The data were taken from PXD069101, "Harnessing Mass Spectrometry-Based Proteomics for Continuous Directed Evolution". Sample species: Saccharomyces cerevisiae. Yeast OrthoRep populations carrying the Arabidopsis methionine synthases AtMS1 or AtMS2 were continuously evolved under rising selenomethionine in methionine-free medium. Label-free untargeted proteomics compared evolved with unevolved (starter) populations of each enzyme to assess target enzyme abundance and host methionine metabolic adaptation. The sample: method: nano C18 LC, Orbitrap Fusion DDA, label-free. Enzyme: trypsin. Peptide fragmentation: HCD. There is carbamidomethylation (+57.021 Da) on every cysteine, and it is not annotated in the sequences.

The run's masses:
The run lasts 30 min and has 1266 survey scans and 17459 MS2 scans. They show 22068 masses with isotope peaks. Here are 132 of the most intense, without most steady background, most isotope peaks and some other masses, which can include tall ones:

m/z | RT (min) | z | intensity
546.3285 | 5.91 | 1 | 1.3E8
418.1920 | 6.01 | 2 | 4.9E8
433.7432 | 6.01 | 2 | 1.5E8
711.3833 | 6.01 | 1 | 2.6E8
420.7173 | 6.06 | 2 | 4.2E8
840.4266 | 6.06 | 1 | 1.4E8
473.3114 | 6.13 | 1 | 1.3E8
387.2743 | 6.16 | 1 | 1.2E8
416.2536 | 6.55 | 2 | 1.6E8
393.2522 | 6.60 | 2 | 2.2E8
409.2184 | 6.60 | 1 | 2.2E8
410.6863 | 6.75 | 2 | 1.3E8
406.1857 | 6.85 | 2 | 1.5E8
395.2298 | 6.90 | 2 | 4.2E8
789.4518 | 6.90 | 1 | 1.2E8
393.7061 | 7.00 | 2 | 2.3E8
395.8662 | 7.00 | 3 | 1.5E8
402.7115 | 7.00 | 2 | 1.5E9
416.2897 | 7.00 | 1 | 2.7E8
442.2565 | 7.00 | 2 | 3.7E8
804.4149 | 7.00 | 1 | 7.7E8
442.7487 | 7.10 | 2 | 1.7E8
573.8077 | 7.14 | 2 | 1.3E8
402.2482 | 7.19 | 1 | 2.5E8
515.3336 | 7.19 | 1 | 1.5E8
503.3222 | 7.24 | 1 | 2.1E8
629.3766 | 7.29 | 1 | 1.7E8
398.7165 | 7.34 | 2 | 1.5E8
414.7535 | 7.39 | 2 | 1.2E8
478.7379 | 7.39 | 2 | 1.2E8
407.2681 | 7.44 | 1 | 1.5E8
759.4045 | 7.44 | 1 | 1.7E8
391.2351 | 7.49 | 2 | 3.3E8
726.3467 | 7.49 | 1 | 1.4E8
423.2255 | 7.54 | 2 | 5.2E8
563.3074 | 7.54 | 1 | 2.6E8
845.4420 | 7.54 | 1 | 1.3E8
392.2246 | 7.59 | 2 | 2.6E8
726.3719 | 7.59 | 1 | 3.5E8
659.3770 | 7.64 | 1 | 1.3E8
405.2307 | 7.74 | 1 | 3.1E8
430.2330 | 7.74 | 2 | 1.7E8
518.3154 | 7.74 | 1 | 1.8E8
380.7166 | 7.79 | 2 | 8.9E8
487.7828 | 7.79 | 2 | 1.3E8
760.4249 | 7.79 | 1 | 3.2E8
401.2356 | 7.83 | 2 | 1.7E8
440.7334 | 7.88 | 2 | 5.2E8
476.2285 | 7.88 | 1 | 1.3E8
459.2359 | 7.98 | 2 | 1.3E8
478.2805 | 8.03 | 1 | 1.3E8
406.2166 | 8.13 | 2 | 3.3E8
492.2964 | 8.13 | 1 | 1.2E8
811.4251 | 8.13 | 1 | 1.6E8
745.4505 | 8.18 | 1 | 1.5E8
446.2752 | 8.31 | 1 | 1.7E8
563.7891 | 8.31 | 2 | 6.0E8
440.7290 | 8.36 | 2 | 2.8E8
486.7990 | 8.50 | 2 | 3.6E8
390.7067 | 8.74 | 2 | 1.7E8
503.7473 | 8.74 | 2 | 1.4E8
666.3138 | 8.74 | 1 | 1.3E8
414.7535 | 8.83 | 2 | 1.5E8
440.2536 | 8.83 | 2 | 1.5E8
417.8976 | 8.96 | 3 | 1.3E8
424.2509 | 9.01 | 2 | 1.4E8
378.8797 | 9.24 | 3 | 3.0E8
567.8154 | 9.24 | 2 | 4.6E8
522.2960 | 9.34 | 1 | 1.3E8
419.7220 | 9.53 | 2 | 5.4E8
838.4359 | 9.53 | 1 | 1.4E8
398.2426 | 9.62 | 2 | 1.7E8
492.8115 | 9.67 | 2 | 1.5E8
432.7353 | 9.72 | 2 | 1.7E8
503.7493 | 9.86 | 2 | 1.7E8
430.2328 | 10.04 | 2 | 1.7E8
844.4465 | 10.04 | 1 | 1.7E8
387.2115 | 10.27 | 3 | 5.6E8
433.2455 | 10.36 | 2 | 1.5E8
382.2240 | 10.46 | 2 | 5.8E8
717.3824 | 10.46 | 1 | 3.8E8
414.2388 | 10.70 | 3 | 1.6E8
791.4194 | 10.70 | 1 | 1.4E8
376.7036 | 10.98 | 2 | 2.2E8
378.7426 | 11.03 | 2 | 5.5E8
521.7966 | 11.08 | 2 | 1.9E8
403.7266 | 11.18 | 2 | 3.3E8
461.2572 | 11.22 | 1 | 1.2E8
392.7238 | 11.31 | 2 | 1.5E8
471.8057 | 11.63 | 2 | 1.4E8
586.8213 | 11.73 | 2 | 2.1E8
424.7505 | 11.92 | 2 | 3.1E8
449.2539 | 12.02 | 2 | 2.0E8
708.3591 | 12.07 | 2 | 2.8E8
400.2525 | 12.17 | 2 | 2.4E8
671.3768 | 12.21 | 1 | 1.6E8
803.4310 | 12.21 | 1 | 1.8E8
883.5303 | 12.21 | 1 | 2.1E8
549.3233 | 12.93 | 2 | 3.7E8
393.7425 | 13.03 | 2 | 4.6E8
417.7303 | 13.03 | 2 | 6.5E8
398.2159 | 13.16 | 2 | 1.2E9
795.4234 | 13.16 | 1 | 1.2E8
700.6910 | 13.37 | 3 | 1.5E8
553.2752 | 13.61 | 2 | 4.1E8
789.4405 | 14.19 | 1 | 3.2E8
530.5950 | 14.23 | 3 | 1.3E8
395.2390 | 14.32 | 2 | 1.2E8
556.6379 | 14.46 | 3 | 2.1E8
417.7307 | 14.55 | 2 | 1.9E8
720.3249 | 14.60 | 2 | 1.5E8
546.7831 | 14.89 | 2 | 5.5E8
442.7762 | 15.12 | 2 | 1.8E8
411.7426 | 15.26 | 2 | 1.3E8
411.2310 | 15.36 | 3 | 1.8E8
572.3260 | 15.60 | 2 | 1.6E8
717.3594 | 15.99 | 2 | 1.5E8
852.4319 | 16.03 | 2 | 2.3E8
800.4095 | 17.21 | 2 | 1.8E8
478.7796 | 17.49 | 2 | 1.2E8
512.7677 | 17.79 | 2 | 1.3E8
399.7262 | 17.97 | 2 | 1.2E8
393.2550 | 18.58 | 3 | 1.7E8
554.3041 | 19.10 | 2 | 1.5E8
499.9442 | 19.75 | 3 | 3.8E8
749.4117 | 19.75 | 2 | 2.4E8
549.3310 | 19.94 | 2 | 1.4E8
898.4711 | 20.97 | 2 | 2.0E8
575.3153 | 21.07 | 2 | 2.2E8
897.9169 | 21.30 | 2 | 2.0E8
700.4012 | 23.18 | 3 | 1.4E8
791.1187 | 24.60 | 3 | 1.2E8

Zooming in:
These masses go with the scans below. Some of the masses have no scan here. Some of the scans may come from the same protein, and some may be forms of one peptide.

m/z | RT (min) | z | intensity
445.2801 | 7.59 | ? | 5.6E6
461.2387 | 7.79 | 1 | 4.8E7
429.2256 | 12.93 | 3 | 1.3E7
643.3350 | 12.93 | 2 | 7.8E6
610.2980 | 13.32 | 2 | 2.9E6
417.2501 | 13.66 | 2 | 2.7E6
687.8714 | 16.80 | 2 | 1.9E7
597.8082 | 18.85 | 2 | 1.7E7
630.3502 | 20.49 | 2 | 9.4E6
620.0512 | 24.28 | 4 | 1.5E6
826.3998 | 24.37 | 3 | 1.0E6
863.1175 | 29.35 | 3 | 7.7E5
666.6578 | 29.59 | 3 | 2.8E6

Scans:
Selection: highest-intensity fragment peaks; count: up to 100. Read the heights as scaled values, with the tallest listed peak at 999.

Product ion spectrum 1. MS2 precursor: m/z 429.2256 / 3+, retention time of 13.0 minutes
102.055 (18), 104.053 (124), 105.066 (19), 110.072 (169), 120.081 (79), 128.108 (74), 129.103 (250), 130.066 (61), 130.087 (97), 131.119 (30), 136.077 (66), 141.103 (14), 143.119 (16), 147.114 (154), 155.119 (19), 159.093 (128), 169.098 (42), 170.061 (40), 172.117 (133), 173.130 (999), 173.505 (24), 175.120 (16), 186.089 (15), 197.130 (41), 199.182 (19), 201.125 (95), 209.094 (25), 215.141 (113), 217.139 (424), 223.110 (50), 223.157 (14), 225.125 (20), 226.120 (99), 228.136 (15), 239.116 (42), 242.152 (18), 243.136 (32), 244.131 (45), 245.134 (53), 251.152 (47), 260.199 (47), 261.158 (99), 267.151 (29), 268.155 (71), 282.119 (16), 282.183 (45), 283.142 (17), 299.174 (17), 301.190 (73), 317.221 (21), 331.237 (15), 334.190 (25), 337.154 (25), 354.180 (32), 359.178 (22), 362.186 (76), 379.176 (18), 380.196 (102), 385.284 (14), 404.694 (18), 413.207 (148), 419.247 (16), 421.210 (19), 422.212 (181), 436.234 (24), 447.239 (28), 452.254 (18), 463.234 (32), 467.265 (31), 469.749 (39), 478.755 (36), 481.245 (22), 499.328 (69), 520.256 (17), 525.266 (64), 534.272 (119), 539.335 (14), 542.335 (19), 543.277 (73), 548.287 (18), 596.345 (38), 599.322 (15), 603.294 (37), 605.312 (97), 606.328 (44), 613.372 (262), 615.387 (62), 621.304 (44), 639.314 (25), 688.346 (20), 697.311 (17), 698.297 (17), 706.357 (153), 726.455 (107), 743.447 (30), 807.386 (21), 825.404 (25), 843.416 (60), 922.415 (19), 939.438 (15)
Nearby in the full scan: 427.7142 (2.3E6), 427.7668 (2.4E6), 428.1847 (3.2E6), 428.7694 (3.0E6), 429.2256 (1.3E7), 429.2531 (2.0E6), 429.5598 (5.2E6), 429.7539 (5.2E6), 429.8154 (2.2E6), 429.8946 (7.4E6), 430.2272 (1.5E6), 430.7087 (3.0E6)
Explained peaks: {"y1": 147.11, "y2": 261.16, "y3": 447.24, "y4": 548.29, "y5": 605.31, "y6": 706.36, "y7": 843.42, "y7 2+": 422.21, "y8 2+": 478.76, "y9 2+": 543.28, "b2": 201.13, "y1-H2O": 129.10, "y1-NH3": 130.09, "y2-NH3": 244.13, "y6-H2O": 688.35, "y7-H2O": 825.40, "y7-H2O 2+": 413.21, "y8-H2O 2+": 469.75, "y9-H2O 2+": 534.27, "a2": 173.13, "internal-IE-CO": 215.14, "internal-LH-CO": 223.16, "internal-IE-H2O": 225.13, "internal-HT": 239.12, "internal-IE": 243.14, "internal-LH": 251.15, "internal-ELH-H2O": 362.19, "internal-ELH": 380.20, "internal-ELHT": 481.25, "Imm-E": 102.06, "Imm-H": 110.07, "Imm-W": 159.09}
Match: SIELHTGTWNK
Probability: 99%
From: D-3-phosphoglycerate dehydrogenase 2 (SER33, P40510) (or a close relative)

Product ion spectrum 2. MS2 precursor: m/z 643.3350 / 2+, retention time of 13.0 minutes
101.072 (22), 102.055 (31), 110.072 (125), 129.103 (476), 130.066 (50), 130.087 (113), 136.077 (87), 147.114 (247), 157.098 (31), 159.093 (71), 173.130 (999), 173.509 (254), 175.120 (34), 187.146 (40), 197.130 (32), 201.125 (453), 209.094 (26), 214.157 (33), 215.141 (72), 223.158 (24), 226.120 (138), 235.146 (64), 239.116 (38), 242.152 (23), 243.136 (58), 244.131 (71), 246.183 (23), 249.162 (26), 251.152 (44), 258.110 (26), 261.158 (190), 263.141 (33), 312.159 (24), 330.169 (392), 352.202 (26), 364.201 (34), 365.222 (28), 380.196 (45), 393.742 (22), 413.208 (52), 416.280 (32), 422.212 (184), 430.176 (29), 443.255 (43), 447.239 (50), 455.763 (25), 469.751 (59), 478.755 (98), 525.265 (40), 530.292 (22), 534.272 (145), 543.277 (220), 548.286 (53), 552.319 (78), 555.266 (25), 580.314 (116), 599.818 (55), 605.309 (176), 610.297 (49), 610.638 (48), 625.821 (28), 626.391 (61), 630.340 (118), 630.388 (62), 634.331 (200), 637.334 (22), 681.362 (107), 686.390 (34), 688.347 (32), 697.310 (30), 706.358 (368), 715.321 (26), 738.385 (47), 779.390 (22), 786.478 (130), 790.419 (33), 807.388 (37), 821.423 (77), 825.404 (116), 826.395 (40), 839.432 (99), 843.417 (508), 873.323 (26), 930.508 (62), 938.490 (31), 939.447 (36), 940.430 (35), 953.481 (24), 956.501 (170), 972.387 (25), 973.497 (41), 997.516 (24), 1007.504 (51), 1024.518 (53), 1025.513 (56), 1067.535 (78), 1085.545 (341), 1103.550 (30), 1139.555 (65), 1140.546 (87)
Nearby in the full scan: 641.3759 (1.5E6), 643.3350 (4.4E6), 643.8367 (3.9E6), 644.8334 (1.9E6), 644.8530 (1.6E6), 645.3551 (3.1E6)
The same neutral mass as scan 1, at another charge and at about the same time. The peaks in common include scan 1's y3, y4, y5, y6, y7, y7 2+, y8 2+ and y9 2+.
Explained peaks: {"y1": 147.11, "y2": 261.16, "y3": 447.24, "y4": 548.29, "y5": 605.31, "y6": 706.36, "y7": 843.42, "y7 2+": 422.21, "y8": 956.50, "y8 2+": 478.76, "y9": 1085.55, "y9 2+": 543.28, "y10 2+": 599.82, "b2": 201.13, "b3": 330.17, "b4": 443.26, "b5": 580.31, "b6": 681.36, "b7": 738.39, "b8": 839.43, "b9": 1025.51, "b10": 1139.56, "y1-H2O": 129.10, "y1-NH3": 130.09, "y2-NH3": 244.13, "y6-H2O": 688.35, "y7-H2O": 825.40, "y7-NH3": 826.40, "y7-H2O 2+": 413.21, "y8-H2O": 938.49, "y8-H2O 2+": 469.75, "y9-H2O": 1067.54, "y9-H2O 2+": 534.27, "b3-H2O": 312.16, "b8-H2O": 821.42, "b9-H2O": 1007.50, "a2": 173.13, "a5": 552.32, "a9": 997.52, "parent-H2O 2+": 634.33, "internal-IE-CO": 215.14, "internal-LH-CO": 223.16, "internal-HT": 239.12, "internal-IE": 243.14, "internal-LH": 251.15, "internal-LHT": 352.20, "internal-ELH": 380.20, "Imm-E": 102.06, "Imm-H": 110.07, "Imm-W": 159.09}
Match: SIELHTGTWNK
Probability: 99%
From: D-3-phosphoglycerate dehydrogenase 2 (SER33, P40510) (or a close relative)

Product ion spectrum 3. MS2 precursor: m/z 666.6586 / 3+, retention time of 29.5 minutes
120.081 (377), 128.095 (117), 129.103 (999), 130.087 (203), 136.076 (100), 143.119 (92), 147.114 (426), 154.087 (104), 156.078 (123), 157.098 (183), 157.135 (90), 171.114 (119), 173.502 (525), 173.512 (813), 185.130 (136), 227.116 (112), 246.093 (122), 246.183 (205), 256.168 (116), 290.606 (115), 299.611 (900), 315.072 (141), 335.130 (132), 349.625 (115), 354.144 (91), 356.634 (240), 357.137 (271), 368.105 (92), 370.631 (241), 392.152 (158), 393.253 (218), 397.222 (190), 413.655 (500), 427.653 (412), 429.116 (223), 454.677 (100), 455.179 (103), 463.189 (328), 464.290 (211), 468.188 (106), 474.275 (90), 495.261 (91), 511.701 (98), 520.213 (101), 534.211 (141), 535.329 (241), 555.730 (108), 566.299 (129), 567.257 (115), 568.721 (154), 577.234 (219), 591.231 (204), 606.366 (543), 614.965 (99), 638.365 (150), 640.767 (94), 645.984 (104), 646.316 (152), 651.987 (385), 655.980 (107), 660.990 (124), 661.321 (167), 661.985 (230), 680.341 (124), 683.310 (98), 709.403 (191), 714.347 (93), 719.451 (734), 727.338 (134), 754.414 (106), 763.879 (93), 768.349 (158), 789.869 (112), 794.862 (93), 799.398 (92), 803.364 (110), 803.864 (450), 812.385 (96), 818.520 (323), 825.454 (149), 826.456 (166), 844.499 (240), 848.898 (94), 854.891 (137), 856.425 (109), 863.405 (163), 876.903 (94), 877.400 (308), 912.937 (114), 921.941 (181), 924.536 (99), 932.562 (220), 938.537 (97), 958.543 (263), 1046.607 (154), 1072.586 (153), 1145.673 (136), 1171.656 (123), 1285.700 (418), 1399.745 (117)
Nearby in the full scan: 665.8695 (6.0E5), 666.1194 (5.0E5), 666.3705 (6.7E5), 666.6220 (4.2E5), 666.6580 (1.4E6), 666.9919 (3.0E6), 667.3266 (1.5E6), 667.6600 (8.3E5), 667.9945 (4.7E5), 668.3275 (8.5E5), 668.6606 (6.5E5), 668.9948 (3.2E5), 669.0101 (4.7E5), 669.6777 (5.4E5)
Explained peaks: none
Match: unknown

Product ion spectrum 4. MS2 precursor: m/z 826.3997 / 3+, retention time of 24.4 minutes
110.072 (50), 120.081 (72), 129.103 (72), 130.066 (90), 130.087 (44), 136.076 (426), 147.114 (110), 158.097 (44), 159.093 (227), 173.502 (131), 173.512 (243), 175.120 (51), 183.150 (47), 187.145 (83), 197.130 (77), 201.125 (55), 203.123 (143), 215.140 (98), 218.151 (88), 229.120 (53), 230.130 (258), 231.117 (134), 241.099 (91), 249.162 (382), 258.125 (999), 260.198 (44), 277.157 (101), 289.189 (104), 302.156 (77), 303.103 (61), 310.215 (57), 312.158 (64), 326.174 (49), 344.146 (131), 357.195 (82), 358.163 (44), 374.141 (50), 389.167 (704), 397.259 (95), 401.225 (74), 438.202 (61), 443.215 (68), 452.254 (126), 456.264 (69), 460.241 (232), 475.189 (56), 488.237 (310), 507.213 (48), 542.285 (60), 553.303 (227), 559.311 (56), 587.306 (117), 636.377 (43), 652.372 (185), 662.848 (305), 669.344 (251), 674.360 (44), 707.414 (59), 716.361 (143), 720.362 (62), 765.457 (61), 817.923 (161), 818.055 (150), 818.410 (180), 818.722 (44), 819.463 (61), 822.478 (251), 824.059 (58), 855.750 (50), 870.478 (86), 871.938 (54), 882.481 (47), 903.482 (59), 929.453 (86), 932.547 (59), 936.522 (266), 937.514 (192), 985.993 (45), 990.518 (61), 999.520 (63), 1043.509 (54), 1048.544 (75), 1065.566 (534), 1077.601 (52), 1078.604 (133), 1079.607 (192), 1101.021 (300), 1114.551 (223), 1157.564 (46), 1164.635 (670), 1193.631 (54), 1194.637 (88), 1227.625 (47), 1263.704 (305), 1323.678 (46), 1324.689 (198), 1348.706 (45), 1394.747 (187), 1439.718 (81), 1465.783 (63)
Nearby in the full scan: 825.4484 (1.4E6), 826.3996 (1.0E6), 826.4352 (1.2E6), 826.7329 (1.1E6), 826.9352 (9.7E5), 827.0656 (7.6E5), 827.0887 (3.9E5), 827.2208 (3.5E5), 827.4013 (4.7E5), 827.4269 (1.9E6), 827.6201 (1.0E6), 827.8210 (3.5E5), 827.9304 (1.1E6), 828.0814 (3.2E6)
Explained peaks: {"y1": 147.11, "y2": 260.20, "y3": 397.26, "y11 2+": 674.36, "y14 2+": 871.94, "y15 2+": 929.45, "y16 2+": 985.99, "y17 2+": 1043.51, "y18 2+": 1101.02, "y19 2+": 1157.56, "b2": 277.16, "b4": 507.21, "y1-H2O": 129.10, "y1-NH3": 130.09, "y10-NH3": 1193.63, "a2": 249.16, "Imm-H": 110.07, "Imm-Y": 136.08}
Match: YLDDIDTMYHEESQNLIHLK
Probability: 90%
From: Carbonic anhydrase (NCE103, P53615)

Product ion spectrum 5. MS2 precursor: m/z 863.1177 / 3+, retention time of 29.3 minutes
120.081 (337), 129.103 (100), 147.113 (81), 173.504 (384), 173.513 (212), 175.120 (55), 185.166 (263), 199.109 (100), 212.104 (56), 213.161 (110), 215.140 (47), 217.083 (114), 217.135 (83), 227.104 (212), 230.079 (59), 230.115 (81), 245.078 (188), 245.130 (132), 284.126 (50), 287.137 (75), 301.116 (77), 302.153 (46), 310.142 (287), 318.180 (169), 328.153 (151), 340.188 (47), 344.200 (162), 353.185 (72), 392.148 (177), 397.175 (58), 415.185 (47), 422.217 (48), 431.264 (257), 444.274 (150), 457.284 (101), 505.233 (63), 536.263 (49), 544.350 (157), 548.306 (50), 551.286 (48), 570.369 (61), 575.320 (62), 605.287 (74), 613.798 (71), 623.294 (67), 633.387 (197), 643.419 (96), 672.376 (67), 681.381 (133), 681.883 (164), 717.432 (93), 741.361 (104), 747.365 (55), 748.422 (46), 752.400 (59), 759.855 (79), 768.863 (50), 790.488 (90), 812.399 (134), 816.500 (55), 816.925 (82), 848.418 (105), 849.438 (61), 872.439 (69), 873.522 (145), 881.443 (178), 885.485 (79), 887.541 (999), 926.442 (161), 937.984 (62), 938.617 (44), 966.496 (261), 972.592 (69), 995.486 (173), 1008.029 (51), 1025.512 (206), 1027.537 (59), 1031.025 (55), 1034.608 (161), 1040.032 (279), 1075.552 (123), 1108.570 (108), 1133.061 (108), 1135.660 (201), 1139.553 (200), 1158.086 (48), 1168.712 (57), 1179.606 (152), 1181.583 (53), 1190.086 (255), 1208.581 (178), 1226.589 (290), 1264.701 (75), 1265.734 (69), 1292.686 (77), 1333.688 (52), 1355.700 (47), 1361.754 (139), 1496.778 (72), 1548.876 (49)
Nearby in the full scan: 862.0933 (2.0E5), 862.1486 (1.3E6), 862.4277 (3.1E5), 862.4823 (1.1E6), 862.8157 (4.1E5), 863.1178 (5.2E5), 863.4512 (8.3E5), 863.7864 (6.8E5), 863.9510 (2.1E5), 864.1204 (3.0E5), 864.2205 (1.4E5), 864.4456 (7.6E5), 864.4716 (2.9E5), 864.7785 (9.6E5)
Explained peaks: {"y1": 147.11, "y3": 318.18, "y4": 431.26, "y5": 544.35, "y6": 643.42, "y7": 790.49, "y8": 887.54, "y8 2+": 444.27, "y9": 1034.61, "y10": 1135.66, "y11": 1264.70, "y12": 1361.75, "y12 2+": 681.38, "b2": 245.08, "b3": 392.15, "b4": 505.23, "b6": 741.36, "b7": 812.40, "b8": 926.44, "b9": 1025.51, "b10": 1139.55, "b11": 1226.59, "b11 2+": 613.80, "y1-H2O": 129.10, "y12-H2O 2+": 672.38, "b11-H2O": 1208.58, "b11-NH3 2+": 605.29, "b14-NH3 2+": 768.86, "a2": 217.08, "internal-LV-CO": 185.17, "internal-PE-CO": 199.11, "internal-LV": 213.16, "internal-FP-CO": 217.14, "internal-PE": 227.10, "internal-FP": 245.13, "internal-PET-H2O": 310.14, "internal-PET": 328.15, "internal-PFV": 344.20, "internal-SPET": 415.19, "internal-VHAN": 422.22, "internal-PFVI": 457.28, "internal-PFVIL": 570.37, "Imm-F": 120.08, "y12 2+ iso1": 681.88}
Match: DEFLVHANVNSPETFPFVILGNK
Probability: 99%
From: Ypt/Rab-type GTPase YPT7 (YPT7, P32939)

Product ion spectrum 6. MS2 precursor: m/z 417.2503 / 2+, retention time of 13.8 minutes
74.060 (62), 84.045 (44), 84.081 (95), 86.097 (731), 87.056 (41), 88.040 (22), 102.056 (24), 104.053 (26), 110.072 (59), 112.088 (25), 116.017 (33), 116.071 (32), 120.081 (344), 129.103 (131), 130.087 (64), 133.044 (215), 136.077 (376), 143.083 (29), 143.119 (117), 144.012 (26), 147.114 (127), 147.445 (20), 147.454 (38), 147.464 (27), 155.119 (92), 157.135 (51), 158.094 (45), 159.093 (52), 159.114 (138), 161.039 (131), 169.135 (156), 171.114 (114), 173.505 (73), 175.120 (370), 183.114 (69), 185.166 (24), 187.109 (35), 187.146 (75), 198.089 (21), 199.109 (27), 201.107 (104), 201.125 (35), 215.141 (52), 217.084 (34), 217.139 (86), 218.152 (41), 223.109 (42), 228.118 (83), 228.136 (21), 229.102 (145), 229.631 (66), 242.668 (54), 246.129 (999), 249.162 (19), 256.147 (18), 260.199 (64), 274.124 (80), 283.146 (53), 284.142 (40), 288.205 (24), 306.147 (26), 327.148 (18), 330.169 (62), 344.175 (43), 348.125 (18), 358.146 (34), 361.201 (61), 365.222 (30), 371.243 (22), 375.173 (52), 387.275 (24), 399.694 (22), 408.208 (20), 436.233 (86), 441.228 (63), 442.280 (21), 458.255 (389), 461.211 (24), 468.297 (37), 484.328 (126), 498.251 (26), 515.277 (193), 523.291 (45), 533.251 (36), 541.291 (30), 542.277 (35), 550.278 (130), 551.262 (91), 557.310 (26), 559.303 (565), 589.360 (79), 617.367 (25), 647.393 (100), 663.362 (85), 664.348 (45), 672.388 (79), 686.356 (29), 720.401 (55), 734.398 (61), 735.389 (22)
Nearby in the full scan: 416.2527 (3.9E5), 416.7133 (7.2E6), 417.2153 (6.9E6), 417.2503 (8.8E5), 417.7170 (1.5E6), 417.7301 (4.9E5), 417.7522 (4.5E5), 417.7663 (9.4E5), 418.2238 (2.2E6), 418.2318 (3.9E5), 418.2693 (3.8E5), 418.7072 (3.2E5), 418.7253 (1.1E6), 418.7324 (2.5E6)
Explained peaks: {"y1": 175.12, "y3": 387.28, "y4": 484.33, "y4 2+": 242.67, "y5": 647.39, "b2": 187.11, "y1-NH3": 158.09, "y6-NH3 2+": 365.22, "a2": 159.11, "Imm-L/I": 86.10, "Imm-R-NH3": 112.09, "Imm-Y": 136.08}
Match: SVYPLVR
Probability: 90%
From: Protein HGH1 (HGH1, P48362)

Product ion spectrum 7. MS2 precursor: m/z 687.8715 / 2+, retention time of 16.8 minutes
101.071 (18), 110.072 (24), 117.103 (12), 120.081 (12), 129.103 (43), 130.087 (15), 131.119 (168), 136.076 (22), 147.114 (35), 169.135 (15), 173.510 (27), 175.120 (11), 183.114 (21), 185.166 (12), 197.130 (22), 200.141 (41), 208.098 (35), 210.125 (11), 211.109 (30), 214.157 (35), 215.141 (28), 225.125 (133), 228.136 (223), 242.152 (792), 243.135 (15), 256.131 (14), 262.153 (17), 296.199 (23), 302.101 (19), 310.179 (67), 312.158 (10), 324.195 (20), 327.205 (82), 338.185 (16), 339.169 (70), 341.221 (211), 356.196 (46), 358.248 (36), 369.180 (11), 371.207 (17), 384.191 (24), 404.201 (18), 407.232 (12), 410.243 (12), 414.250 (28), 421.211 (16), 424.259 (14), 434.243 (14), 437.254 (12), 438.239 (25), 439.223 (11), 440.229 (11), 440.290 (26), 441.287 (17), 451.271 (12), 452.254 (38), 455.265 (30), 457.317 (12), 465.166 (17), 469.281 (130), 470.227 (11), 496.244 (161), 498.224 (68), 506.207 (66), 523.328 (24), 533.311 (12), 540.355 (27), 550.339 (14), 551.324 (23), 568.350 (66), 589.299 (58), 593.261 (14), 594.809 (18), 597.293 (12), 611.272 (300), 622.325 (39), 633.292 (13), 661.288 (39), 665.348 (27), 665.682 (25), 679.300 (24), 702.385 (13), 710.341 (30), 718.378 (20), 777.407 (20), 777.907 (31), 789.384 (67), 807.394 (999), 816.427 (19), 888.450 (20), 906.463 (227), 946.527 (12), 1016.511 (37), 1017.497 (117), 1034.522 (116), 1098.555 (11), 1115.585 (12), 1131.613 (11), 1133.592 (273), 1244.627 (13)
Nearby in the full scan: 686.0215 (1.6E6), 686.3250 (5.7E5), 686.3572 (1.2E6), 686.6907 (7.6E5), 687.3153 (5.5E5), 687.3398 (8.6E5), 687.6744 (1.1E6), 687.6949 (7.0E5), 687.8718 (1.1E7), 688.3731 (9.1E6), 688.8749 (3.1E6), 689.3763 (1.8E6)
Explained peaks: none
Match: none found

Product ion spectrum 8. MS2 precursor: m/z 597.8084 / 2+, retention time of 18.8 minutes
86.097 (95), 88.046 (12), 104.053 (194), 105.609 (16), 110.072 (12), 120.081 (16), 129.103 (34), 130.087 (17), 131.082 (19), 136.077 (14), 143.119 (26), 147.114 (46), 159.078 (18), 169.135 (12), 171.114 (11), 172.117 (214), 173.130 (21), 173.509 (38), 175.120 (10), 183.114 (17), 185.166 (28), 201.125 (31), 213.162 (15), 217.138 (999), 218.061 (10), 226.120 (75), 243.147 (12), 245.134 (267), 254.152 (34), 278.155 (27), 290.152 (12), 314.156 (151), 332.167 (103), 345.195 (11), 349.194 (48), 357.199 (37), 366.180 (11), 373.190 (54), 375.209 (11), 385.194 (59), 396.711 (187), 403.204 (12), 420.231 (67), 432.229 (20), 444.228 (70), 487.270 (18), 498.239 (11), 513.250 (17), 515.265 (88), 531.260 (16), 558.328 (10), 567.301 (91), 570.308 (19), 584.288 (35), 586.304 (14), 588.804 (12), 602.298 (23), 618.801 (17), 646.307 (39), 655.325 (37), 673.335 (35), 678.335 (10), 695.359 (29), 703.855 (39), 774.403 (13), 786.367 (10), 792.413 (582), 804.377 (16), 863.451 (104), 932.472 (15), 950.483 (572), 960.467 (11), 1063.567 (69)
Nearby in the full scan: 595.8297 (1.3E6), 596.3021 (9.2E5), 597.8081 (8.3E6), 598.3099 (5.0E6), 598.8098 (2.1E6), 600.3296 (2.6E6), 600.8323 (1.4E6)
Explained peaks: {"y1": 147.11, "y2": 278.16, "y3": 349.19, "y4": 420.23, "y5": 567.30, "y6": 695.36, "y7": 792.41, "y7 2+": 396.71, "y8": 863.45, "y8 2+": 432.23, "y9": 950.48, "y10": 1063.57, "b2": 245.13, "b3": 332.17, "b4": 403.20, "y1-H2O": 129.10, "y1-NH3": 130.09, "y6-NH3": 678.34, "y9-H2O": 932.47, "b3-H2O": 314.16, "b4-H2O": 385.19, "a2": 217.14, "a4": 375.21, "parent-H2O 2+": 588.80, "internal-SA-CO": 131.08, "internal-SA": 159.08, "internal-LS-CO": 173.13, "internal-LS-H2O": 183.11, "internal-LS": 201.13, "internal-PQ": 226.12, "internal-FAA": 290.15, "internal-PQF": 373.19, "internal-APQF": 444.23, "internal-PQFAA": 515.27, "internal-PQFAAM": 646.31, "Imm-L/I": 86.10, "Imm-M": 104.05, "Imm-F": 120.08}
Match: MLSAPQFAAMK
Probability: 99%
From: D-3-phosphoglycerate dehydrogenase 2 (SER33, P40510) (or a close relative)

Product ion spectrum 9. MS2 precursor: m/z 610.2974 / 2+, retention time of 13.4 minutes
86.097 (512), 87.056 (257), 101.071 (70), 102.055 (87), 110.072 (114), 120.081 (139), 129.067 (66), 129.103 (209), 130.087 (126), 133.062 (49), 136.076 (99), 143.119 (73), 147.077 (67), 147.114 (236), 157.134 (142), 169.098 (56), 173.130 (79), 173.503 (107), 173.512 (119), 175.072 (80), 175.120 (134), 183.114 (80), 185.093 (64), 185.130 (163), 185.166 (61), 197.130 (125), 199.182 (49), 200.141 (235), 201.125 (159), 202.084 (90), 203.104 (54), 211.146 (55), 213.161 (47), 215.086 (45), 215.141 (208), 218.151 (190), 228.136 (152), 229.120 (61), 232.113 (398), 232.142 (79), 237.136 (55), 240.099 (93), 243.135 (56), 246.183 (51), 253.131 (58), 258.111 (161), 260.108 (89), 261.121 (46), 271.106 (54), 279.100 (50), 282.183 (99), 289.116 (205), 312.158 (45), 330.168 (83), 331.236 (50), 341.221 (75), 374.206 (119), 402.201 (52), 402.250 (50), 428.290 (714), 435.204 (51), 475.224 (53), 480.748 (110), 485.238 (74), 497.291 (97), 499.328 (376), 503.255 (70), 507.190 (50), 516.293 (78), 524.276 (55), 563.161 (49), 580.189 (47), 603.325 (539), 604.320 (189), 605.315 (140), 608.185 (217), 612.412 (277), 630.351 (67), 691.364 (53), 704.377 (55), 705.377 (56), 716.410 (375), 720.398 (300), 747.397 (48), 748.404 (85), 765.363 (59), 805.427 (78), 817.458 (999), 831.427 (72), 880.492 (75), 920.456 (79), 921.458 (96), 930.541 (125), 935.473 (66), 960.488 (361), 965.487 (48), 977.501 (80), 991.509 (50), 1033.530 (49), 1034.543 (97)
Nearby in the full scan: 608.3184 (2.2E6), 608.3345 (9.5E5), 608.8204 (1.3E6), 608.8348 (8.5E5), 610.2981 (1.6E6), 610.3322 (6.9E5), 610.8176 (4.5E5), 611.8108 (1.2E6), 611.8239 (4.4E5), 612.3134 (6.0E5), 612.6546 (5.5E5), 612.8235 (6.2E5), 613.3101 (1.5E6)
Explained peaks: {"y1": 147.11, "y2": 218.15, "y4": 435.20, "y7": 748.40, "y9": 960.49, "y9 2+": 480.75, "b2": 260.11, "y1-H2O": 129.10, "y1-NH3": 130.09, "y2-H2O": 200.14, "y2-NH3": 201.13, "a2": 232.11, "Imm-L/I": 86.10}
Match: CVPDTVLCGAK
Probability: 98%
From: Probable ATP-dependent permease (ADP1, P25371)

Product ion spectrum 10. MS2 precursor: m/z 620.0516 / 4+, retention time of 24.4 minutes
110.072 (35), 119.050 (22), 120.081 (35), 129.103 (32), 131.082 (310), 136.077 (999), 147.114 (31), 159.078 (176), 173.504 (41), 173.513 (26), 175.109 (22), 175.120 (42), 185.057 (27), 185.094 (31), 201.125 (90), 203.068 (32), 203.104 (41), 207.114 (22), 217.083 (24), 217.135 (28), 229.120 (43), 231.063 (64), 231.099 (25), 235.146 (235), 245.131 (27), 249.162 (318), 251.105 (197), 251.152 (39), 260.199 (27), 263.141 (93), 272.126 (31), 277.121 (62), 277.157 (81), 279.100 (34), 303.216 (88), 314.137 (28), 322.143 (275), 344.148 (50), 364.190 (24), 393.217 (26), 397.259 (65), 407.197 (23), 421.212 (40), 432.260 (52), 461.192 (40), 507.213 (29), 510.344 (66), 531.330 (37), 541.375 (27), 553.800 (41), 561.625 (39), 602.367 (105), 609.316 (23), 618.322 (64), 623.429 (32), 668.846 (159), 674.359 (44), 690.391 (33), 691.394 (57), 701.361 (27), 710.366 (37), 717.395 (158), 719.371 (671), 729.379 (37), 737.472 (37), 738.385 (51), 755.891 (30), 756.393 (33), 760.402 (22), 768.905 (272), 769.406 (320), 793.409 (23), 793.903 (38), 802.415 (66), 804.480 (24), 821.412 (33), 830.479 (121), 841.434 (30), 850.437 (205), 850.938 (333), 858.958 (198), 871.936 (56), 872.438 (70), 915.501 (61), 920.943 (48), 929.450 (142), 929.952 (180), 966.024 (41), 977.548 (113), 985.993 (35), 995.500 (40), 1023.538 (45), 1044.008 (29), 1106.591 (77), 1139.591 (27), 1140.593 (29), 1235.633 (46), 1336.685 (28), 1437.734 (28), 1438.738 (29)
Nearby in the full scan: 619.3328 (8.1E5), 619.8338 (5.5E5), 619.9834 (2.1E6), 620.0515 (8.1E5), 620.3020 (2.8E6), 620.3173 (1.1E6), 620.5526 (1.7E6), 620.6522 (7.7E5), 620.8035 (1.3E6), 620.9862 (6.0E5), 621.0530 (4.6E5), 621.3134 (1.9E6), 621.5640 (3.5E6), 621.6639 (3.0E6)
Same neutral mass as scan 4, in a different charge state and at about the same time. Recurring here: scan 4's b4, y1, y2, y3, y11 2+, y14 2+, y15 2+ and y16 2+.
Explained peaks: {"y1": 147.11, "y2": 260.20, "y3": 397.26, "y4": 510.34, "y5": 623.43, "y6": 737.47, "y11 2+": 674.36, "y12 2+": 755.89, "y13 2+": 821.41, "y14 2+": 871.94, "y15 2+": 929.45, "y16 2+": 985.99, "b2": 277.16, "b4": 507.21, "y1-H2O": 129.10, "y15-NH3 2+": 920.94, "a2": 249.16, "a3": 364.19, "internal-LDD": 344.15, "Imm-H": 110.07, "Imm-Y": 136.08, "y12 2+ iso1": 756.39, "y14 2+ iso1": 872.44, "y15 2+ iso1": 929.95}
Match: YLDDIDTMYHEESQNLIHLK
Probability: 99%
From: Carbonic anhydrase (NCE103, P53615)

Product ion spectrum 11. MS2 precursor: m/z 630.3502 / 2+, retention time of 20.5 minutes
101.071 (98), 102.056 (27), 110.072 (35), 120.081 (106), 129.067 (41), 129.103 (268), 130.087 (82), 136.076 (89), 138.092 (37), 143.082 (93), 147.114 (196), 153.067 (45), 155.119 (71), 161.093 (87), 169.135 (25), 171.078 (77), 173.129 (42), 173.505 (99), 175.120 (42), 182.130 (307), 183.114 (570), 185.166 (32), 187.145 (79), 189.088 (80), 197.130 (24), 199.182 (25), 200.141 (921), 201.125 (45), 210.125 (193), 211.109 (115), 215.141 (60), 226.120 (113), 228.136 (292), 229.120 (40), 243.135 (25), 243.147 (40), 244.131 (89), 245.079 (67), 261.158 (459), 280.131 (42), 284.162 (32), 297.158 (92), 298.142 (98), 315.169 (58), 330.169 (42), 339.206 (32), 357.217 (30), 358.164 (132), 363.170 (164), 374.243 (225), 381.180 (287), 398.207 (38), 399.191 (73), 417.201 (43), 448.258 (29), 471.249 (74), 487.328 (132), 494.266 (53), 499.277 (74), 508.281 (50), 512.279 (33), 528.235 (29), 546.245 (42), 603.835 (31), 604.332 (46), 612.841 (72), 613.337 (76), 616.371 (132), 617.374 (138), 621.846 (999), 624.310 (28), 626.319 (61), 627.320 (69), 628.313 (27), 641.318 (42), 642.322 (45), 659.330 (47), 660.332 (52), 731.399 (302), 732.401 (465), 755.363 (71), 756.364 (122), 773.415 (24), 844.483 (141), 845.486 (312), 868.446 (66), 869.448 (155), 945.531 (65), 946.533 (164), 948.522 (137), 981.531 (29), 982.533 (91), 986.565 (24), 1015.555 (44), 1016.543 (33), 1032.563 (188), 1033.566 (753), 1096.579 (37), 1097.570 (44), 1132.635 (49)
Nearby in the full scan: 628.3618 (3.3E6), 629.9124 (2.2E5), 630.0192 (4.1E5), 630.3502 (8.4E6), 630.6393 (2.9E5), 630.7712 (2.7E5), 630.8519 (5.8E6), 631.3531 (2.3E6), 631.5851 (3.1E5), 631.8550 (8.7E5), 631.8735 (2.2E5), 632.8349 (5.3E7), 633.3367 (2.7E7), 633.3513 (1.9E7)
Explained peaks: {"y1": 147.11, "y2": 261.16, "y3": 374.24, "y4": 487.33, "y5": 616.37, "y6": 731.40, "y7": 844.48, "y8": 945.53, "y9": 1032.56, "b2": 228.14, "b3": 315.17, "y1-H2O": 129.10, "y1-NH3": 130.09, "y2-H2O": 243.15, "y2-NH3": 244.13, "y3-NH3": 357.22, "b2-H2O": 210.13, "b2-NH3": 211.11, "b3-H2O": 297.16, "b3-NH3": 298.14, "b4-H2O": 398.21, "b4-NH3": 399.19, "b5-NH3": 512.28, "b6-H2O": 626.32, "b7-H2O": 755.36, "b8-H2O": 868.45, "b9-H2O": 981.53, "a1": 101.07, "a2": 200.14, "internal-TLD": 330.17, "internal-LDE": 358.16, "internal-STLD": 417.20, "internal-LDEL": 471.25, "Imm-E": 102.06}
Match: QVSTLDELLNK
Probability: 99%
From: D-3-phosphoglycerate dehydrogenase 2 (SER33, P40510) (or a close relative)

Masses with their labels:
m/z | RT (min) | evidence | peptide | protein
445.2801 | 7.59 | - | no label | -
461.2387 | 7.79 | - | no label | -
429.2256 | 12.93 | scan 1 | SIELHTGTWNK | SER33 (or a close relative)
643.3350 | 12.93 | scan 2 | SIELHTGTWNK | SER33 (or a close relative)
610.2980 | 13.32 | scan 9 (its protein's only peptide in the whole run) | CVPDTVLCGAK | ADP1 (rests on one peptide)
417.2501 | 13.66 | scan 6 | SVYPLVR | HGH1
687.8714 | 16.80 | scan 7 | no label | -
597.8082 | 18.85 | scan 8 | MLSAPQFAAMK | SER33 (or a close relative)
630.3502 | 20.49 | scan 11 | QVSTLDELLNK | SER33 (or a close relative)
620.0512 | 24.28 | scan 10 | YLDDIDTMYHEESQNLIHLK | NCE103
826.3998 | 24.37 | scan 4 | YLDDIDTMYHEESQNLIHLK | NCE103
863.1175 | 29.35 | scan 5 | DEFLVHANVNSPETFPFVILGNK | YPT7
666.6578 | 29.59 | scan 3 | no label | -

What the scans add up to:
- Scans 1, 2, 8 and 11: 3 peptides of D-3-phosphoglycerate dehydrogenase 2 (SER33, P40510). These scans cover residues 178-188, 240-250 and 267-277 of its 469 residues. Each could also come from a close relative.